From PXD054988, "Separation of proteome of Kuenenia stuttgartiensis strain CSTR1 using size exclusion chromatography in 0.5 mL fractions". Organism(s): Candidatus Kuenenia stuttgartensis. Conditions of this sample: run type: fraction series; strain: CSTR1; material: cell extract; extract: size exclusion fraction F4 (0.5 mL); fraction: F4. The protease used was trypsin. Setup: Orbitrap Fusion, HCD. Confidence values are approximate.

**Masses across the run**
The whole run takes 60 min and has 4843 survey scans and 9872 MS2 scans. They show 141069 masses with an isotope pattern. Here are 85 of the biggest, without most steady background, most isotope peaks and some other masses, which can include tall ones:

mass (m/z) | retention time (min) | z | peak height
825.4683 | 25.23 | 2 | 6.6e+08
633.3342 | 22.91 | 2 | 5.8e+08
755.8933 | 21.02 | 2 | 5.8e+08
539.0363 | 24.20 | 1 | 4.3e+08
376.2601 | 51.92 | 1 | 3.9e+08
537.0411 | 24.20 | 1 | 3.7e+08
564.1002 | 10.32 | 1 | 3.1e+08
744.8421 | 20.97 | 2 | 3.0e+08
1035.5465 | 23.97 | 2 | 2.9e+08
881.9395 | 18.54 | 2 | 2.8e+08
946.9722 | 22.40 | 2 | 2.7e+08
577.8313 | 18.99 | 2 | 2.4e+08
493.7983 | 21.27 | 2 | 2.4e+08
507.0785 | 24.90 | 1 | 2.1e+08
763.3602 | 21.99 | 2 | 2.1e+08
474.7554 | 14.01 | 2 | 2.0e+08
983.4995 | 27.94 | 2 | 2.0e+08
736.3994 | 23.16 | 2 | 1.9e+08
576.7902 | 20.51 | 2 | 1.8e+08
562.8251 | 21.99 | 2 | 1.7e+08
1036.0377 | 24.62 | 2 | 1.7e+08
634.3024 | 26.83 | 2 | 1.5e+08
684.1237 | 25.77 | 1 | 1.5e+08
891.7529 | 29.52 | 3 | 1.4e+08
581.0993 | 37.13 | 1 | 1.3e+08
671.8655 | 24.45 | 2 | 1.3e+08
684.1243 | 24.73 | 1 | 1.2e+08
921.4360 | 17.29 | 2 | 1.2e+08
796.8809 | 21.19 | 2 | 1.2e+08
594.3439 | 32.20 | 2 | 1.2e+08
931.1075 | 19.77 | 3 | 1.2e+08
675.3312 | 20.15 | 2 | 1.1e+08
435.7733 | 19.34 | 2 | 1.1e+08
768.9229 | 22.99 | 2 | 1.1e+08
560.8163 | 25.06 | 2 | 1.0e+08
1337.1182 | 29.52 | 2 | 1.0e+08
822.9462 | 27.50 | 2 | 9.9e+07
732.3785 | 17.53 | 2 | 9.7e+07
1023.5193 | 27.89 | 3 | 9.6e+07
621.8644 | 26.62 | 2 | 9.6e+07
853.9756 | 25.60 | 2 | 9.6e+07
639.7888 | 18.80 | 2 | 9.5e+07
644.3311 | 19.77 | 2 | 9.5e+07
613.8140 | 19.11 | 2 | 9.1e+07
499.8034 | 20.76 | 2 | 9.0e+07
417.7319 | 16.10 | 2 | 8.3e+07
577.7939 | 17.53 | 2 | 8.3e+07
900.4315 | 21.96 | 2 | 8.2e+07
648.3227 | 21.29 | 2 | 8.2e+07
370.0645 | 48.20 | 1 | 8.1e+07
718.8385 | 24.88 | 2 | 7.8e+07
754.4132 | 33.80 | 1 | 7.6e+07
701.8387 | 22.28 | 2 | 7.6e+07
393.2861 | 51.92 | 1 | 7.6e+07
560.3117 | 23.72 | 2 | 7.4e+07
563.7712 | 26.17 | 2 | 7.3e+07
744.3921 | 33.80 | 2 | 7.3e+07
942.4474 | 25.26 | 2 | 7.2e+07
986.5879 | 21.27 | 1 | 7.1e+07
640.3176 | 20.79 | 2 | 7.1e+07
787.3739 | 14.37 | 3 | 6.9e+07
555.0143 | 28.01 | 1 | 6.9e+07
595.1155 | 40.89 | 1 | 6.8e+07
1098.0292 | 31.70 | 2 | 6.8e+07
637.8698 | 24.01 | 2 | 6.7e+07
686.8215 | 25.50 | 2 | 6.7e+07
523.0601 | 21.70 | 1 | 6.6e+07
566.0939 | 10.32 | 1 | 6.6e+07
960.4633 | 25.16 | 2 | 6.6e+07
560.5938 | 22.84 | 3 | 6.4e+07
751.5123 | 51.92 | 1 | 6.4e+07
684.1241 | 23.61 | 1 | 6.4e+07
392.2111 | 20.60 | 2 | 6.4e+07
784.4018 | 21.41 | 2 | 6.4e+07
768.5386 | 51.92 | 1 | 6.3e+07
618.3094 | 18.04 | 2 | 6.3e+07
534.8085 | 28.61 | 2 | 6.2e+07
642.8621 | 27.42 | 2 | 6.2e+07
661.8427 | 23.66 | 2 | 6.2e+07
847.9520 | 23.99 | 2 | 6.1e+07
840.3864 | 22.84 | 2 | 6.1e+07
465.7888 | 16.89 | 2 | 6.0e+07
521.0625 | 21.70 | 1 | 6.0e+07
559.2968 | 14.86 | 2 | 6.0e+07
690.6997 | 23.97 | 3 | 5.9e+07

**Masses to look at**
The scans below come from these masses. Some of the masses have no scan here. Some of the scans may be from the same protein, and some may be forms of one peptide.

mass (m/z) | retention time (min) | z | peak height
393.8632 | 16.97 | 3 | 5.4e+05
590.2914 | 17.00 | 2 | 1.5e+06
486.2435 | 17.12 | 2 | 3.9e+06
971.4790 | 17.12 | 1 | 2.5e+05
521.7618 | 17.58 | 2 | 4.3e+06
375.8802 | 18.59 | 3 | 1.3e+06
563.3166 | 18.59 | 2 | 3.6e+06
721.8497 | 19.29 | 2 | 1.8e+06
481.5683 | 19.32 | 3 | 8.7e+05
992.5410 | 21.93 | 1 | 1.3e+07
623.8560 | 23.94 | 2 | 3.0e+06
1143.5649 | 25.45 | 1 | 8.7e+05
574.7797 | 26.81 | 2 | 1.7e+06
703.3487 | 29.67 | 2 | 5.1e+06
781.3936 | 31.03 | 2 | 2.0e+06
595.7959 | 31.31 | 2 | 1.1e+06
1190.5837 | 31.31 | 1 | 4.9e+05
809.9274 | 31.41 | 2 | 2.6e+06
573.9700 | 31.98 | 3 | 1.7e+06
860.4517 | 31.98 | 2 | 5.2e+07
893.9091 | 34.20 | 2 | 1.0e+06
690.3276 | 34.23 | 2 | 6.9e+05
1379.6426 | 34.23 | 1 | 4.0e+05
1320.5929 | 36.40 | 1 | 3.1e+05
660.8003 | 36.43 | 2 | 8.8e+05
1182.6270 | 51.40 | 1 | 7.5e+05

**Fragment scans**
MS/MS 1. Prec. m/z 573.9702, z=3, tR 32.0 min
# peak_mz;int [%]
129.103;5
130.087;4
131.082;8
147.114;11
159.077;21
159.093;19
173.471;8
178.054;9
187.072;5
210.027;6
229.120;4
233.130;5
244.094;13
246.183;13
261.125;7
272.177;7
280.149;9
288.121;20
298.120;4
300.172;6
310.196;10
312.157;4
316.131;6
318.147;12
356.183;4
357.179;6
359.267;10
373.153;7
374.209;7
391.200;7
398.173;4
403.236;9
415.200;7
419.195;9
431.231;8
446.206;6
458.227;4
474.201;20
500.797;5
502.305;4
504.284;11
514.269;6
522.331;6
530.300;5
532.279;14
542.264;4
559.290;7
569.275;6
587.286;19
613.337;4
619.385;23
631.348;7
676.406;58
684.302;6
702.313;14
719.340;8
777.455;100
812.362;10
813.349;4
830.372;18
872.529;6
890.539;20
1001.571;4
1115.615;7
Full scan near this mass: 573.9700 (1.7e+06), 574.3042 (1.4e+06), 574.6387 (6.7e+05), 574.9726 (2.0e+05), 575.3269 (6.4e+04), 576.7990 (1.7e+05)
Annotated peaks: {"147.114": "y1 +K", "246.183": "y2 +V", "359.267": "y3 +I", "522.331": "y4 +Y", "619.385": "y5 +P", "310.196": "y5^2", "676.406": "y6 +G", "777.455": "y7 +T", "890.539": "y8 +L", "159.077": "b2 +TG", "288.121": "b3 +E", "474.201": "b4 +W", "587.286": "b5 +L", "702.313": "b6 +D", "830.372": "b7 +Q", "129.103": "y1-18", "130.087": "y1-17", "872.529": "y8-18", "1001.571": "y9-17", "500.797": "y9-18^2", "1115.615": "y10-18", "569.275": "b5-18", "684.302": "b6-18", "812.362": "b7-18", "813.349": "b7-17", "131.082": "a2", "446.206": "a4", "559.290": "a5", "187.072": "int(GE)", "229.120": "int(LD)", "233.130": "int(PY-28)", "244.094": "int(DQ)", "261.125": "int(PY)", "272.177": "int(WL-28)", "298.120": "int(EW-18)", "300.172": "int(WL)", "316.131": "int(EW)", "318.147": "int(GPY)", "357.179": "int(LDQ)", "373.153": "int(GEW)", "374.209": "int(PYI)", "415.200": "int(WLD)", "419.195": "int(TGPY)", "431.231": "int(GPYI)", "458.227": "int(DQLT)", "159.093": "W immonium"}
Candidate: TGEWLDQLTGPYIVK (0.99)

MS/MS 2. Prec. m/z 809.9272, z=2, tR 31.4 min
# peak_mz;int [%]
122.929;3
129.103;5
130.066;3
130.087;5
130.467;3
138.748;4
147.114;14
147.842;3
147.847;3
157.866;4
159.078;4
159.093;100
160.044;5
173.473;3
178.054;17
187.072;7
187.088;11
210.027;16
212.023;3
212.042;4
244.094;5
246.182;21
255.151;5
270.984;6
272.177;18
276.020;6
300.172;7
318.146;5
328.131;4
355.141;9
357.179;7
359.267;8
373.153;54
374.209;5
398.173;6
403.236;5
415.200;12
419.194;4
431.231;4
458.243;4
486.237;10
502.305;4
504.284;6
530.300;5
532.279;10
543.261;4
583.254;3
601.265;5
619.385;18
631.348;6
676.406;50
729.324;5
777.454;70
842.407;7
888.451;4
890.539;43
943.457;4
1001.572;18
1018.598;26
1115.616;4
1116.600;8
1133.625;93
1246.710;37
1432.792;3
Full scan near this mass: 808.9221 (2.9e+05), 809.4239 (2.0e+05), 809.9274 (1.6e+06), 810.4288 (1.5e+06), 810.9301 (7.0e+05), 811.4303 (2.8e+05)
Relative to scan 1, this peptide measures about 101.05 Da lighter. Shared peaks include that scan's y1, y2, y3, y5, y6, y7 and y8. Shifted by that mass: that scan's b3 to 187.072 (b2 here), b4 to 373.153 (b3 here), b5 to 486.237 (b4 here), b6 to 601.265 (b5 here), b7 to 729.324 (b6 here).
Annotated peaks: {"147.114": "y1 +K", "246.182": "y2 +V", "359.267": "y3 +I", "619.385": "y5 +PY", "676.406": "y6 +G", "777.454": "y7 +T", "890.539": "y8 +L", "1018.598": "y9 +Q", "1133.625": "y10 +D", "1246.710": "y11 +L", "1432.792": "y12 +W", "187.072": "b2 +GE", "373.153": "b3 +W", "486.237": "b4 +L", "601.265": "b5 +D", "729.324": "b6 +Q", "842.407": "b7 +L", "943.457": "b8 +T", "129.103": "y1-18", "130.087": "y1-17", "1001.572": "y9-17", "1115.616": "y10-18", "1116.600": "y10-17", "355.141": "b3-18", "583.254": "b5-18", "159.078": "a2", "458.243": "a4", "244.094": "int(DQ)", "272.177": "int(WL-28)", "300.172": "int(WL)", "318.146": "int(GPY)", "357.179": "int(LDQ)", "374.209": "int(PYI)", "415.200": "int(WLD)", "419.194": "int(TGPY)", "431.231": "int(GPYI)", "543.261": "int(WLDQ)", "159.093": "W immonium"}
Candidate: GEWLDQLTGPYIVK (0.99)

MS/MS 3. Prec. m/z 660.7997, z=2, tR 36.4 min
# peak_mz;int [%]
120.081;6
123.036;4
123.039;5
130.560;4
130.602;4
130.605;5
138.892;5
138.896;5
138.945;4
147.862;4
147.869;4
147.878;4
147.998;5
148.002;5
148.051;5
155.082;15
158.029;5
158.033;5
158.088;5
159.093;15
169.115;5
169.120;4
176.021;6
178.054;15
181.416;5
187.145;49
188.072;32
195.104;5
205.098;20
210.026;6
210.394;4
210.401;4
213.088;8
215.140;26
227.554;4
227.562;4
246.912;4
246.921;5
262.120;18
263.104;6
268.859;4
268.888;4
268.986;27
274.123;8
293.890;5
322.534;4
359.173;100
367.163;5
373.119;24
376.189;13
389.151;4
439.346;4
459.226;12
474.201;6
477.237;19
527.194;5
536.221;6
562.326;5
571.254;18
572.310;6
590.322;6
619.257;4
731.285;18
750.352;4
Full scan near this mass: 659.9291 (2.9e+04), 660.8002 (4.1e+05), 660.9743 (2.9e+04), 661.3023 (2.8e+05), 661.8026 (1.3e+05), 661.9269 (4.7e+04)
Annotated peaks: {"205.098": "y1 +W", "262.120": "y2 +G", "359.173": "y3 +P", "474.201": "y4 +D", "571.254": "y5 +P", "731.285": "y6 +C[Carbamidomethyl]", "215.140": "b2 +TI", "477.237": "b4 +FD", "590.322": "b5 +L", "750.352": "b6 +C[Carbamidomethyl]", "459.226": "b4-18", "572.310": "b5-18", "187.145": "a2", "562.326": "a5", "155.082": "int(PG)", "213.088": "int(PD)", "263.104": "int(FD)", "274.123": "int(LC[Carbamidomethyl])", "367.163": "int(PDPG)", "373.119": "int(C[Carbamidomethyl]PD)", "376.189": "int(IFD)", "389.151": "int(DLC[Carbamidomethyl])", "536.221": "int(FDLC[Carbamidomethyl])", "120.081": "F immonium", "159.093": "W immonium"}
Candidate: TIFDLC[Carbamidomethyl]PDPGW (0.99)

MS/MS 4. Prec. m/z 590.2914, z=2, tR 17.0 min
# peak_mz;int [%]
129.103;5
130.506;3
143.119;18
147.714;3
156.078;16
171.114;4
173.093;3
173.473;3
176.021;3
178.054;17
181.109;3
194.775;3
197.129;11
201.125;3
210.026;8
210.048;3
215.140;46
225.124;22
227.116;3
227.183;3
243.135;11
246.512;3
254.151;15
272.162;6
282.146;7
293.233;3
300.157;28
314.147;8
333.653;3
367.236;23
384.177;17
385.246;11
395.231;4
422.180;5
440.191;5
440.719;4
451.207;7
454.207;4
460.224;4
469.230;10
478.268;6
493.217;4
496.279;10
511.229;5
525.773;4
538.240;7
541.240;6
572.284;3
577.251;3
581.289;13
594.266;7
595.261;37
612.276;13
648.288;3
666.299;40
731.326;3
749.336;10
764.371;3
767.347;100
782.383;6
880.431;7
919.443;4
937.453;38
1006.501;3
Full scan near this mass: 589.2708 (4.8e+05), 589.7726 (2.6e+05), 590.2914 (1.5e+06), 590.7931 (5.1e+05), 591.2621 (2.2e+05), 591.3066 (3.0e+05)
Annotated peaks: {"156.078": "y1 +H", "227.116": "y2 +A", "314.147": "y3 +S", "451.207": "y4 +H", "538.240": "y5 +S", "595.261": "y6 +G", "666.299": "y7 +A", "333.653": "y7^2", "767.347": "y8 +T", "384.177": "y8^2", "880.431": "y9 +I", "440.719": "y9^2", "937.453": "y10 +G", "469.230": "y10^2", "525.773": "y11^2 +L", "243.135": "b2 +EL", "300.157": "b3 +G", "577.251": "y6-18", "648.288": "y7-18", "749.336": "y8-18", "919.443": "y10-18", "460.224": "y10-18^2", "225.124": "b2-18", "282.146": "b3-18", "395.231": "b4-18", "496.279": "b5-18", "1006.501": "b11-18", "215.140": "a2", "272.162": "a3", "581.289": "prec-18^2", "143.119": "int(LG-28)", "171.114": "int(LG)", "173.093": "int(TA)", "385.246": "int(LGIT)"}
Candidate: ELGITAGSHSAH (0.99)

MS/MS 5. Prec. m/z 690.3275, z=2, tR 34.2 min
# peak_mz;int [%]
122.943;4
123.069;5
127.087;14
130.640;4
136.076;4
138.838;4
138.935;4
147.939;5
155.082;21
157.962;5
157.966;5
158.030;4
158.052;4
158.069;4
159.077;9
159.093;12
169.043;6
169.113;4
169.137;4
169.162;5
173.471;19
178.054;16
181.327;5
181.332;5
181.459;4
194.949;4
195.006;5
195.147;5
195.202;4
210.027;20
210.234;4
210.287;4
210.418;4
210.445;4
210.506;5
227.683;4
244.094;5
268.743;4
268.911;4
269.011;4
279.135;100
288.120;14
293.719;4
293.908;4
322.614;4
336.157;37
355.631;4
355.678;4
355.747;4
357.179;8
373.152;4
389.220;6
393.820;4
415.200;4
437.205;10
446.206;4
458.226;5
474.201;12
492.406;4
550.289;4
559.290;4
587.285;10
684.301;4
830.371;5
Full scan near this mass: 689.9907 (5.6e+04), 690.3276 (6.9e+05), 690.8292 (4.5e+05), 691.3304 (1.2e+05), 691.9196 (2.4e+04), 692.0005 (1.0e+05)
Compared with scan 1, the neutral mass is about 340.25 Da lighter. Shared peaks include that scan's b2, b3, b4, b5 and b7. Shifted by that mass: that scan's y5 to 279.135 (y2 here), y6 to 336.157 (y3 here), y7 to 437.205 (y4 here), y8 to 550.289 (y5 here).
Annotated peaks: {"279.135": "y2 +PY", "336.157": "y3 +G", "437.205": "y4 +T", "550.289": "y5 +L", "159.077": "b2 +TG", "288.120": "b3 +E", "474.201": "b4 +W", "587.285": "b5 +L", "830.371": "b7 +DQ", "684.301": "b6-18", "446.206": "a4", "559.290": "a5", "127.087": "int(GP-28)", "155.082": "int(GP)", "244.094": "int(DQ)", "357.179": "int(LDQ)", "373.152": "int(GEW)", "415.200": "int(WLD)", "458.226": "int(DQLT)", "136.076": "Y immonium", "159.093": "W immonium"}
Candidate: TGEWLDQLTGPY (0.99)

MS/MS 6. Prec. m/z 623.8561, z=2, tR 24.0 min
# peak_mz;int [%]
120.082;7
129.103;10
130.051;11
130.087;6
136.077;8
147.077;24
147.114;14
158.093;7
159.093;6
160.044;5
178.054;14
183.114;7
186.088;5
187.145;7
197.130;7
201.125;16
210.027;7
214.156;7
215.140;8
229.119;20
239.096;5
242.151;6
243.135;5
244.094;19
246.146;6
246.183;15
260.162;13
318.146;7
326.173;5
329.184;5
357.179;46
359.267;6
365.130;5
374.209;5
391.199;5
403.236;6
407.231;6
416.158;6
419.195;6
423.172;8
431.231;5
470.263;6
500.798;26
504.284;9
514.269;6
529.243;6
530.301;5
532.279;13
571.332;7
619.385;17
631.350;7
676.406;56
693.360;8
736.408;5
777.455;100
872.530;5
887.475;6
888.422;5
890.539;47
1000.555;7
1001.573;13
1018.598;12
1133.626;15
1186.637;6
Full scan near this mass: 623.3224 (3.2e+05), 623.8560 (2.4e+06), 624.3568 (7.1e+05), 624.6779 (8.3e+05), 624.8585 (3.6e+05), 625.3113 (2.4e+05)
Compared with scan 2, this peptide measures about 372.14 Da lighter. Recurring here: scan 2's y2, y3, y5, y6, y7, y8, y9 and y10. Shifted by that mass: scan 2's b5 to 229.119 (b2 here), b6 to 357.179 (b3 here), b7 to 470.263 (b4 here).
Annotated peaks: {"147.114": "y1 +K", "246.183": "y2 +V", "359.267": "y3 +I", "619.385": "y5 +PY", "676.406": "y6 +G", "777.455": "y7 +T", "890.539": "y8 +L", "1018.598": "y9 +Q", "1133.626": "y10 +D", "229.119": "b2 +LD", "357.179": "b3 +Q", "470.263": "b4 +L", "129.103": "y1-18", "130.087": "y1-17", "872.530": "y8-18", "1001.573": "y9-17", "500.798": "y9-18^2", "201.125": "a2", "329.184": "a3", "187.145": "int(LT-28)", "197.130": "int(LT-18)", "214.156": "int(QL-28)", "215.140": "int(LT)", "242.151": "int(QL)", "244.094": "int(DQ)", "318.146": "int(GPY)", "374.209": "int(PYI)", "419.195": "int(TGPY)", "431.231": "int(GPYI)", "136.077": "Y immonium"}
Candidate: LDQLTGPYIVK (0.99)

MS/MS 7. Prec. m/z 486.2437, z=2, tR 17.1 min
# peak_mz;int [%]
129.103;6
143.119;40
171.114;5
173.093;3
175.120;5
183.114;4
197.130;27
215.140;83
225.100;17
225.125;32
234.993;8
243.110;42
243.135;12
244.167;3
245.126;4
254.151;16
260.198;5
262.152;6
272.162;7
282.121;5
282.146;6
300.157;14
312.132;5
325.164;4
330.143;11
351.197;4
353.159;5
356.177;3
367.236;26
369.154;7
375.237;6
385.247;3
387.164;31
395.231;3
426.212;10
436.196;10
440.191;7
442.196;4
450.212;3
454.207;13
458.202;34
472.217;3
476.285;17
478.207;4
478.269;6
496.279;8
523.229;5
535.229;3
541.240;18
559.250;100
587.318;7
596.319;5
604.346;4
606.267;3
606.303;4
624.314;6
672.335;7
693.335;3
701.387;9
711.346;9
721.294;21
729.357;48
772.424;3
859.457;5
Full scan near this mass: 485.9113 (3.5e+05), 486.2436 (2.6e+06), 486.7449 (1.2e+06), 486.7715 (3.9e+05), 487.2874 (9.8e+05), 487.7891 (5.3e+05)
Against scan 4, this peptide measures about 208.10 Da lighter. Shared peaks include scan 4's b2 and b3. Moved by the same mass: that scan's y4 to 243.110 (y2 here), y5 to 330.143 (y3 here), y6 to 387.164 (y4 here), y7 to 458.202 (y5 here), y8 to 559.250 (y6 here).
Annotated peaks: {"243.110": "y2 +HS", "330.143": "y3 +S", "387.164": "y4 +G", "458.202": "y5 +A", "559.250": "y6 +T", "672.335": "y7 +I", "729.357": "y8 +G", "243.135": "b2 +EL", "300.157": "b3 +G", "225.100": "y2-18", "312.132": "y3-18", "369.154": "y4-18", "440.191": "y5-18", "541.240": "y6-18", "711.346": "y8-18", "356.177": "y8-18^2", "225.125": "b2-18", "282.146": "b3-18", "395.231": "b4-18", "496.279": "b5-18", "215.140": "a2", "272.162": "a3", "143.119": "int(LG-28)", "171.114": "int(LG)", "173.093": "int(TA)", "282.121": "int(GSH)", "353.159": "int(AGSH)", "385.247": "int(LGIT)"}
Candidate: ELGITAGSHS (0.99)

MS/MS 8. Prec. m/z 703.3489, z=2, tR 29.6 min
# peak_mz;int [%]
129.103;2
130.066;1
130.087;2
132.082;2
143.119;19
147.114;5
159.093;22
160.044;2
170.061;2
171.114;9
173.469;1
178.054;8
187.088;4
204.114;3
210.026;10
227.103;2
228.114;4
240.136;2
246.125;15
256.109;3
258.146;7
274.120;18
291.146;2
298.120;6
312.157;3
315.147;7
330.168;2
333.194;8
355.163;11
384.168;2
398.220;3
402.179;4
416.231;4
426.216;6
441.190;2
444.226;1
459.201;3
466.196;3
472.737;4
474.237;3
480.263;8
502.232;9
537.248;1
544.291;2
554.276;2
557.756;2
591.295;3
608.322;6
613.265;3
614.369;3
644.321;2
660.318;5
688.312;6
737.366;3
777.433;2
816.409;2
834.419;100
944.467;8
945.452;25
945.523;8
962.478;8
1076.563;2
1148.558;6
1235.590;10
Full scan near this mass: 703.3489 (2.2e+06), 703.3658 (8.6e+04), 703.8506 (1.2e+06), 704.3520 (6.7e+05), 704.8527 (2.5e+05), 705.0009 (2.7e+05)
Annotated peaks: {"147.114": "y1 +K", "333.194": "y2 +W", "480.263": "y3 +F", "608.322": "y4 +Q", "737.366": "y5 +E", "834.419": "y6 +P", "962.478": "y7 +Q", "1148.558": "y8 +W", "1235.590": "y9 +S", "171.114": "b2 +GI", "258.146": "b3 +S", "444.226": "b4 +W", "129.103": "y1-18", "130.087": "y1-17", "591.295": "y4-17", "816.409": "y6-18", "944.467": "y7-18", "945.452": "y7-17", "472.737": "y7-18^2", "240.136": "b3-18", "426.216": "b4-18", "554.276": "b5-18", "143.119": "a2", "416.231": "a4", "227.103": "int(PE)", "246.125": "int(SW-28)", "256.109": "int(SW-18)", "274.120": "int(SW)", "315.147": "int(WQ)", "355.163": "int(QPE)", "384.168": "int(SWQ-18)", "402.179": "int(SWQ)", "502.232": "int(PEQF)", "688.312": "int(PEQFW)", "159.093": "W immonium"}
Candidate: GISWQPEQFWK (0.99)

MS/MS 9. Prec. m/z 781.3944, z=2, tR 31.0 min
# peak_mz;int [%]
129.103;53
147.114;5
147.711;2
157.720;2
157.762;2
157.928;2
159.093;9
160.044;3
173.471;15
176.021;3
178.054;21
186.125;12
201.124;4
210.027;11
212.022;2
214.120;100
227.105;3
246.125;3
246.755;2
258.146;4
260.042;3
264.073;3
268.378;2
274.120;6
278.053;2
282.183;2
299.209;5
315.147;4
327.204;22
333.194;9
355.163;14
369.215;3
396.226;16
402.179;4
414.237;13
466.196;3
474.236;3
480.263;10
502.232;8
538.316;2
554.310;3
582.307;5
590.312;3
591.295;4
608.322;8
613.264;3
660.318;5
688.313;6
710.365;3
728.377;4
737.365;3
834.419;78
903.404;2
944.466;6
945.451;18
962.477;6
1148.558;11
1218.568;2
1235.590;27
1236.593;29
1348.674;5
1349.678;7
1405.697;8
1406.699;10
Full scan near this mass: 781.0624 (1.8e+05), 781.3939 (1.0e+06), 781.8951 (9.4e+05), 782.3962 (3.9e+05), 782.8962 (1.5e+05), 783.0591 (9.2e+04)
Against scan 8, this peptide measures about 156.09 Da heavier. The peaks in common include that scan's y2, y3, y4, y5, y6, y7, y8 and y9. Moved by the same mass: scan 8's b2 to 327.204 (b3 here), b3 to 414.237 (b4 here).
Annotated peaks: {"147.114": "y1 +K", "333.194": "y2 +W", "480.263": "y3 +F", "608.322": "y4 +Q", "737.365": "y5 +E", "834.419": "y6 +P", "962.477": "y7 +Q", "1148.558": "y8 +W", "1235.590": "y9 +S", "1348.674": "y10 +I", "1405.697": "y11 +G", "214.120": "b2 +[Carbamidomethyl]-VG", "327.204": "b3 +I", "414.237": "b4 +S", "728.377": "b6 +WQ", "590.312": "y4-18", "591.295": "y4-17", "944.466": "y7-18", "945.451": "y7-17", "1218.568": "y9-17", "396.226": "b4-18", "582.307": "b5-18", "710.365": "b6-18", "129.103": "a1", "186.125": "a2", "299.209": "a3", "201.124": "int(IS)", "227.105": "int(PE)", "246.125": "int(SW-28)", "258.146": "int(GIS)", "274.120": "int(SW)", "315.147": "int(WQ)", "355.163": "int(QPE)", "402.179": "int(SWQ)", "502.232": "int(PEQF)", "688.313": "int(PEQFW)", "159.093": "W immonium", "1236.593": "y9 iso1", "1349.678": "y10 iso1", "1406.699": "y11 iso1"}
Candidate: [Carbamidomethyl]-VGISWQPEQFWK (0.90)

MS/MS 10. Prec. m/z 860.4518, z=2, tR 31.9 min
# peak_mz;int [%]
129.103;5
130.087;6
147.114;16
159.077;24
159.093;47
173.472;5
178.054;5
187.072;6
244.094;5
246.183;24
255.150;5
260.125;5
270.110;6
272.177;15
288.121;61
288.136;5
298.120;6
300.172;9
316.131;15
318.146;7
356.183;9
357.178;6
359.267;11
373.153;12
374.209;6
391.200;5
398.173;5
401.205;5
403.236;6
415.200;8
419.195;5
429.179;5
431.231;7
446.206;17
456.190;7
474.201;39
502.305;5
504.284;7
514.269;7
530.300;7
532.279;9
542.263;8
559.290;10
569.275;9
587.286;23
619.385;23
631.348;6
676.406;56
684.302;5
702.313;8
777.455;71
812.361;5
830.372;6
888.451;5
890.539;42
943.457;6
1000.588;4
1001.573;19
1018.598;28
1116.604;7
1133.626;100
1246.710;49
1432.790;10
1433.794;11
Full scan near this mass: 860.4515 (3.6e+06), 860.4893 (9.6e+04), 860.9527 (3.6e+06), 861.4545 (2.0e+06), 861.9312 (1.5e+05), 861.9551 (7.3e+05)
Same neutral mass as scan 1, at another charge and at about the same time. Shared peaks include scan 1's b7, y1, y2, y3, y5, y6, y7 and y8.
Annotated peaks: {"147.114": "y1 +K", "246.183": "y2 +V", "359.267": "y3 +I", "619.385": "y5 +PY", "676.406": "y6 +G", "777.455": "y7 +T", "890.539": "y8 +L", "1018.598": "y9 +Q", "1133.626": "y10 +D", "1246.710": "y11 +L", "1432.790": "y12 +W", "159.077": "b2 +TG", "288.121": "b3 +E", "474.201": "b4 +W", "587.286": "b5 +L", "702.313": "b6 +D", "830.372": "b7 +Q", "943.457": "b8 +L", "129.103": "y1-18", "130.087": "y1-17", "1000.588": "y9-18", "1001.573": "y9-17", "1116.604": "y10-17", "270.110": "b3-18", "456.190": "b4-18", "569.275": "b5-18", "684.302": "b6-18", "812.361": "b7-18", "260.125": "a3", "446.206": "a4", "559.290": "a5", "187.072": "int(GE)", "244.094": "int(DQ)", "272.177": "int(WL-28)", "288.136": "int(EW-28)", "298.120": "int(EW-18)", "300.172": "int(WL)", "316.131": "int(EW)", "318.146": "int(GPY)", "357.178": "int(LDQ)", "373.153": "int(GEW)", "374.209": "int(PYI)", "415.200": "int(WLD)", "419.195": "int(TGPY)", "431.231": "int(GPYI)", "159.093": "W immonium", "1433.794": "y12 iso1"}
Candidate: TGEWLDQLTGPYIVK (0.99)

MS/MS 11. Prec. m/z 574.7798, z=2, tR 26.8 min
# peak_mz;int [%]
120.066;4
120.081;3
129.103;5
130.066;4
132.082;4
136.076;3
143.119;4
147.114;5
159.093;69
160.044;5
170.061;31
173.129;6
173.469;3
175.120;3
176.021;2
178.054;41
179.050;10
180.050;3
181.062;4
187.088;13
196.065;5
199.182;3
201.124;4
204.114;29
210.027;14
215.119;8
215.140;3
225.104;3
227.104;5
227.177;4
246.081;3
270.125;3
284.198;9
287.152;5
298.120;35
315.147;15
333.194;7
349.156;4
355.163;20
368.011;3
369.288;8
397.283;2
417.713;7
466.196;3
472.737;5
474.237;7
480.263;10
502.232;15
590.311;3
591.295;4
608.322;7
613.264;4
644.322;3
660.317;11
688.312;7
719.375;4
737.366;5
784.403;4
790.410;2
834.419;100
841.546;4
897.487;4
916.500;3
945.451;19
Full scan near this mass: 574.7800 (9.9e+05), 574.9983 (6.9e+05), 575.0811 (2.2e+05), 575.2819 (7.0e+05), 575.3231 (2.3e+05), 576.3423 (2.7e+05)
Relative to scan 8, this peptide measures about 257.14 Da lighter. Shared peaks include that scan's y1, y2, y3, y4, y5 and y6.
Annotated peaks: {"147.114": "y1 +K", "333.194": "y2 +W", "480.263": "y3 +F", "608.322": "y4 +Q", "737.366": "y5 +E", "834.419": "y6 +P", "417.713": "y6^2", "315.147": "b2 +WQ", "129.103": "y1-18", "590.311": "y4-18", "591.295": "y4-17", "945.451": "y7-17", "472.737": "y7-18^2", "298.120": "b2-17", "287.152": "a2", "227.104": "int(PE)", "355.163": "int(QPE)", "502.232": "int(PEQF)", "688.312": "int(PEQFW)", "120.081": "F immonium", "159.093": "W immonium"}
Candidate: WQPEQFWK (0.99)

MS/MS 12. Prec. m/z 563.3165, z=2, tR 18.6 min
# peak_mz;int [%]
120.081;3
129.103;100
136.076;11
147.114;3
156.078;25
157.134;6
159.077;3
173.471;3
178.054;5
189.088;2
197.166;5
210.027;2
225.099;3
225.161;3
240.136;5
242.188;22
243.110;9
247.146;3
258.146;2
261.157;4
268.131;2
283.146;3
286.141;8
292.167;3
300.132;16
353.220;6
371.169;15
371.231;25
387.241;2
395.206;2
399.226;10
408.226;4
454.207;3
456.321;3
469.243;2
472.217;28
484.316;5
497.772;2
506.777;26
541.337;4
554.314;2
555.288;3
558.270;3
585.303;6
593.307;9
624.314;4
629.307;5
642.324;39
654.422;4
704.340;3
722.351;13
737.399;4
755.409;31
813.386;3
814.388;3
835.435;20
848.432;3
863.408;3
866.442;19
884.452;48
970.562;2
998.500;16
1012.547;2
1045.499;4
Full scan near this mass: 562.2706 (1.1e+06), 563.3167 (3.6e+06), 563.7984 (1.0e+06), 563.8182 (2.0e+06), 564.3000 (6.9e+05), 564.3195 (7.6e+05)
Annotated peaks: {"156.078": "y1 +H", "243.110": "y2 +S", "300.132": "y3 +G", "371.169": "y4 +A", "472.217": "y5 +T", "585.303": "y6 +I", "642.324": "y7 +G", "755.409": "y8 +L", "884.452": "y9 +E", "1012.547": "y10 +K", "506.777": "y10^2", "242.188": "b2 +LK", "371.231": "b3 +E", "484.316": "b4 +L", "541.337": "b5 +G", "654.422": "b6 +I", "970.562": "b10", "225.099": "y2-18", "454.207": "y5-18", "624.314": "y7-18", "737.399": "y8-18", "866.442": "y9-18", "497.772": "y10-18^2", "225.161": "b2-17", "353.220": "b3-18", "456.321": "a4", "554.314": "prec-18^2", "240.136": "int(KE-18)", "258.146": "int(KE)"}
Candidate: LKELGITAGSH (0.99)

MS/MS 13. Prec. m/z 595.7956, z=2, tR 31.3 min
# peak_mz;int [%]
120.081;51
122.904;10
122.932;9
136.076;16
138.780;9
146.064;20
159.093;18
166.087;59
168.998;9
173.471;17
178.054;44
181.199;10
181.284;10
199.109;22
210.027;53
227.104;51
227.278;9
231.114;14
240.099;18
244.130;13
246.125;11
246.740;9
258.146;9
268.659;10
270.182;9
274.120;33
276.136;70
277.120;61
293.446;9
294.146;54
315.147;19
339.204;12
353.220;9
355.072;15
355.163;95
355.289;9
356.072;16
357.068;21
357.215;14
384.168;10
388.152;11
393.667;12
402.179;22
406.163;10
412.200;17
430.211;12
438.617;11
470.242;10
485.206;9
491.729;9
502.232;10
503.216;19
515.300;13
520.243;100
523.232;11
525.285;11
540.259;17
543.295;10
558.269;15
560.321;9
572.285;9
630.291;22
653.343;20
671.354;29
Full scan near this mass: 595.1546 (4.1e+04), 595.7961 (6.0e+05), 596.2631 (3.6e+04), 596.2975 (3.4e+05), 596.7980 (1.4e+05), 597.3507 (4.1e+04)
Annotated peaks: {"166.087": "y1 +F", "294.146": "y2 +Q", "520.243": "y4 +PE", "270.182": "b3 +VGI", "357.215": "b4 +S", "543.295": "b5 +W", "671.354": "b6 +Q", "276.136": "y2-18", "277.120": "y2-17", "406.163": "y3-17", "502.232": "y4-18", "503.216": "y4-17", "630.291": "y5-18", "339.204": "b4-18", "525.285": "b5-18", "653.343": "b6-18", "515.300": "a5", "258.146": "int(GIS)", "355.163": "int(QPE)", "384.168": "int(SWQ-18)", "402.179": "int(SWQ)", "412.200": "int(WQP)", "120.081": "F immonium", "159.093": "W immonium"}
Candidate: VGISWQPEQF (0.99)

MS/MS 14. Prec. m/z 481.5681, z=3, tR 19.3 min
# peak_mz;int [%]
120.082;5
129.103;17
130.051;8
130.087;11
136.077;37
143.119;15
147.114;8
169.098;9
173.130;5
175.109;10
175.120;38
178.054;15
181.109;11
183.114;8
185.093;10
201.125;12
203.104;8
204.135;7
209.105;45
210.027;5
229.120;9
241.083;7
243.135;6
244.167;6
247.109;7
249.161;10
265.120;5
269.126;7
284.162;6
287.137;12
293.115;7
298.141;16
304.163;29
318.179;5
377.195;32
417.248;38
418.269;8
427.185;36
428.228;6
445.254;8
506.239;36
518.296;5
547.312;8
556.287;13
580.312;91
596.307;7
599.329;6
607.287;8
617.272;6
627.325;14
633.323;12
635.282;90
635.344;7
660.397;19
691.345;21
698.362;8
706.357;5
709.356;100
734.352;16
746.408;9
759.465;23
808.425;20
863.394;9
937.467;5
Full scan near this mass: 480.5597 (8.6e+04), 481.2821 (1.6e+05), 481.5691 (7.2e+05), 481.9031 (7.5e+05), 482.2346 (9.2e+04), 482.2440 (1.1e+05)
Annotated peaks: {"175.120": "y1 +R", "304.163": "y2 +E", "417.248": "y3 +I", "580.312": "y4 +Y", "709.356": "y5 +E", "808.425": "y6 +V", "937.467": "y7 +E", "209.105": "b2 +HA", "377.195": "b4 +PA", "506.239": "b5 +E", "635.282": "b6 +E", "734.352": "b7 +V", "863.394": "b8 +E", "287.137": "y2-17", "691.345": "y5-18", "617.272": "b6-18", "181.109": "a2", "607.287": "a6", "706.357": "a7", "169.098": "int(AP)", "201.125": "int(EV-28)", "229.120": "int(EV)", "243.135": "int(IE)", "265.120": "int(EY-28)", "293.115": "int(EY)", "298.141": "int(PAE)", "427.185": "int(PAEE)", "136.077": "Y immonium"}
Candidate: HAPAEEVEYIER (0.99)

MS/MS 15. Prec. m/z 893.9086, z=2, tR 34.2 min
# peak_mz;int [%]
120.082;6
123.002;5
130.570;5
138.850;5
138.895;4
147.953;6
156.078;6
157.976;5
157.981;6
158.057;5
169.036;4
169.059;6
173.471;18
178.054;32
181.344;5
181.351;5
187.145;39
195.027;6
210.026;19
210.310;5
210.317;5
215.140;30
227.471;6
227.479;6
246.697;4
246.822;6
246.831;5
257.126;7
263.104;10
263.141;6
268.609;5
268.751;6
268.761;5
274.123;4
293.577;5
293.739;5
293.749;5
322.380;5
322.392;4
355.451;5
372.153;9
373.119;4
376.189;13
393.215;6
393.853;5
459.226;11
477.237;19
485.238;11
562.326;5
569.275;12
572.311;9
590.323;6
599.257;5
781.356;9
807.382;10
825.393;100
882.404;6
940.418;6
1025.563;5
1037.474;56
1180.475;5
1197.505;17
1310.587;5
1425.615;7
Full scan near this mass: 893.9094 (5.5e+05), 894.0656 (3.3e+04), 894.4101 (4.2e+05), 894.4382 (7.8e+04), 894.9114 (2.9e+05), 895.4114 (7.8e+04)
Against scan 3, this peptide measures about 466.22 Da heavier. The peaks in common include scan 3's b2, b4 and b5. Moved by the same mass: that scan's y3 to 825.393 (y7 here), y4 to 940.418 (y8 here), y5 to 1037.474 (y9 here), y6 to 1197.505 (y10 here).
Annotated peaks: {"156.078": "y1 +H", "257.126": "y2 +T", "372.153": "y3 +D", "485.238": "y4 +L", "825.393": "y7 +PGW", "940.418": "y8 +D", "1037.474": "y9 +P", "1197.505": "y10 +C[Carbamidomethyl]", "599.257": "y10^2", "1310.587": "y11 +L", "1425.615": "y12 +D", "215.140": "b2 +TI", "477.237": "b4 +FD", "590.323": "b5 +L", "807.382": "y7-18", "459.226": "b4-18", "572.311": "b5-18", "187.145": "a2", "562.326": "a5", "263.104": "int(FD)", "274.123": "int(LC[Carbamidomethyl])", "373.119": "int(C[Carbamidomethyl]PD)", "376.189": "int(IFD)", "569.275": "int(PGWLD)", "120.082": "F immonium"}
Candidate: TIFDLC[Carbamidomethyl]PDPGWLDTH (0.99)

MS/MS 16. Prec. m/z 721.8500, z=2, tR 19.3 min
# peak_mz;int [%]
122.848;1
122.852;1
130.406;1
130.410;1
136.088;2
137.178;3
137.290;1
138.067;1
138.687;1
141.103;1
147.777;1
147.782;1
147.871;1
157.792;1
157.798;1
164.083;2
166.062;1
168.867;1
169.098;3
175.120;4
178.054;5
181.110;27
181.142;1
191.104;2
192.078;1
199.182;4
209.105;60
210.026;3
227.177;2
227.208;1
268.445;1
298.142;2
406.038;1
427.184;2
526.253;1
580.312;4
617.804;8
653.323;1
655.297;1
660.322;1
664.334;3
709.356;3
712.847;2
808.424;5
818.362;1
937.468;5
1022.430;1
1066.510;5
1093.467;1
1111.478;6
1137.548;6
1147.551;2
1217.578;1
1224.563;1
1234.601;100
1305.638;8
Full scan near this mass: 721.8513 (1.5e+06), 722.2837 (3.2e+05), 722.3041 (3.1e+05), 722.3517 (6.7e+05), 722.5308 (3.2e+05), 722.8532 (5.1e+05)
Same neutral mass as scan 14, in a different charge state and at about the same time. Shared peaks include that scan's b2, y1, y4, y5, y6 and y7.
Annotated peaks: {"175.120": "y1 +R", "580.312": "y4 +YIE", "709.356": "y5 +E", "808.424": "y6 +V", "937.468": "y7 +E", "1066.510": "y8 +E", "1137.548": "y9 +A", "1234.601": "y10 +P", "617.804": "y10^2", "1305.638": "y11 +A", "653.323": "y11^2", "209.105": "b2 +HA", "1217.578": "y10-17", "181.110": "a2", "712.847": "prec-18^2", "141.103": "int(AP-28)", "169.098": "int(AP)", "298.142": "int(PAE)", "427.184": "int(PAEE)", "526.253": "int(PAEEV)", "655.297": "int(PAEEVE)"}
Candidate: HAPAEEVEYIER (0.99)

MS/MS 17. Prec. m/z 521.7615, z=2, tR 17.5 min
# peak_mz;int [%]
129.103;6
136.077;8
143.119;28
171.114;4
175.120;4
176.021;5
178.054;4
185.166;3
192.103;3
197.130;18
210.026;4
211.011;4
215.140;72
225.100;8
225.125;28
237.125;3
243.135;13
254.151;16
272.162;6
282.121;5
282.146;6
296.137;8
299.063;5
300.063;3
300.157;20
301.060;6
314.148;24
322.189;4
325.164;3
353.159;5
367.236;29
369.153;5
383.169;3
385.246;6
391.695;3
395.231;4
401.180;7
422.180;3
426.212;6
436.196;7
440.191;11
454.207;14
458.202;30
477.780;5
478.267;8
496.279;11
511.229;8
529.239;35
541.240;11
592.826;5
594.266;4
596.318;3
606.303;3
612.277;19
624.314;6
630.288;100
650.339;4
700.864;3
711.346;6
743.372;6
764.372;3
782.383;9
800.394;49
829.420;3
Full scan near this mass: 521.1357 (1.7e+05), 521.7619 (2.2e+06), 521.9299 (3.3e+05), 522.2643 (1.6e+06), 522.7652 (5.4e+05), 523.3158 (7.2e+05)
Relative to scan 7, the neutral mass is about 71.04 Da heavier. Shared peaks include scan 7's b2 and b3. Shifted by that mass: that scan's y2 to 314.148 (y3 here), y3 to 401.180 (y4 here), y4 to 458.202 (y5 here), y5 to 529.239 (y6 here), y6 to 630.288 (y7 here).
Annotated peaks: {"314.148": "y3 +HSA", "401.180": "y4 +S", "458.202": "y5 +G", "529.239": "y6 +A", "630.288": "y7 +T", "743.372": "y8 +I", "800.394": "y9 +G", "243.135": "b2 +EL", "300.157": "b3 +G", "296.137": "y3-18", "383.169": "y4-18", "440.191": "y5-18", "511.229": "y6-18", "612.277": "y7-18", "782.383": "y9-18", "391.695": "y9-18^2", "225.125": "b2-18", "282.146": "b3-18", "395.231": "b4-18", "496.279": "b5-18", "215.140": "a2", "272.162": "a3", "143.119": "int(LG-28)", "171.114": "int(LG)", "225.100": "int(SH)", "282.121": "int(GSH)", "353.159": "int(AGSH)", "369.153": "int(GSHS)", "385.246": "int(LGIT)"}
Candidate: ELGITAGSHSA (0.99)

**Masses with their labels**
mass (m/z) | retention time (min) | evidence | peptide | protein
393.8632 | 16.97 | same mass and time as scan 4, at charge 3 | ELGITAGSHSAH | kustc0694
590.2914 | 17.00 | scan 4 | ELGITAGSHSAH | kustc0694
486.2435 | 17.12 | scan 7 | ELGITAGSHS | kustc0694
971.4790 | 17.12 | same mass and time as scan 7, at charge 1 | ELGITAGSHS | kustc0694
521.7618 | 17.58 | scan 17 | ELGITAGSHSA | kustc0694
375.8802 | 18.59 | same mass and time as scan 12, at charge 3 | LKELGITAGSH | kustc0694
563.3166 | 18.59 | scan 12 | LKELGITAGSH | kustc0694
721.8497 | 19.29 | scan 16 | HAPAEEVEYIER | kustc0694
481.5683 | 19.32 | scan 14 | HAPAEEVEYIER | kustc0694
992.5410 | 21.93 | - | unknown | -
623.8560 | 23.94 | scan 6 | LDQLTGPYIVK | kustc0694
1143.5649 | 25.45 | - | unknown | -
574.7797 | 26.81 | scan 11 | WQPEQFWK | kustc0694
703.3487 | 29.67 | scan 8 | GISWQPEQFWK | kustc0694
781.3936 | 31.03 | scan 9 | [Carbamidomethyl]-VGISWQPEQFWK | kustc0694
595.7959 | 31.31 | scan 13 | VGISWQPEQF | kustc0694
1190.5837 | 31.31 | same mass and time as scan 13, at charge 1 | VGISWQPEQF | kustc0694
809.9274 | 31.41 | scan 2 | GEWLDQLTGPYIVK | kustc0694
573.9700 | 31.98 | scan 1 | TGEWLDQLTGPYIVK | kustc0694
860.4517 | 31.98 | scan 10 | TGEWLDQLTGPYIVK | kustc0694
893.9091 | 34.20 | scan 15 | TIFDLC[Carbamidomethyl]PDPGWLDTH | kustc0694
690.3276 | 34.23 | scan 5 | TGEWLDQLTGPY | kustc0694
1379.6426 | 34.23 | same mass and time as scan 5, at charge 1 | TGEWLDQLTGPY | kustc0694
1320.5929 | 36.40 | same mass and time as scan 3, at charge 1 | TIFDLC[Carbamidomethyl]PDPGW | kustc0694
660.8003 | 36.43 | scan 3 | TIFDLC[Carbamidomethyl]PDPGW | kustc0694
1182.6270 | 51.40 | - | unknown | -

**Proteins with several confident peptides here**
- Scans 1, 2, 3, 4, 5, 6, 7, 8, 9, 10, 11, 12, 13, 14, 15, 16 and 17: 15 peptides of Hydrazine dehydrogenase (kustc0694, Q1PW30, Kuenenia stuttgartiensis). These scans cover residues 493-519, 525-551 and 553-566 of its 582 residues.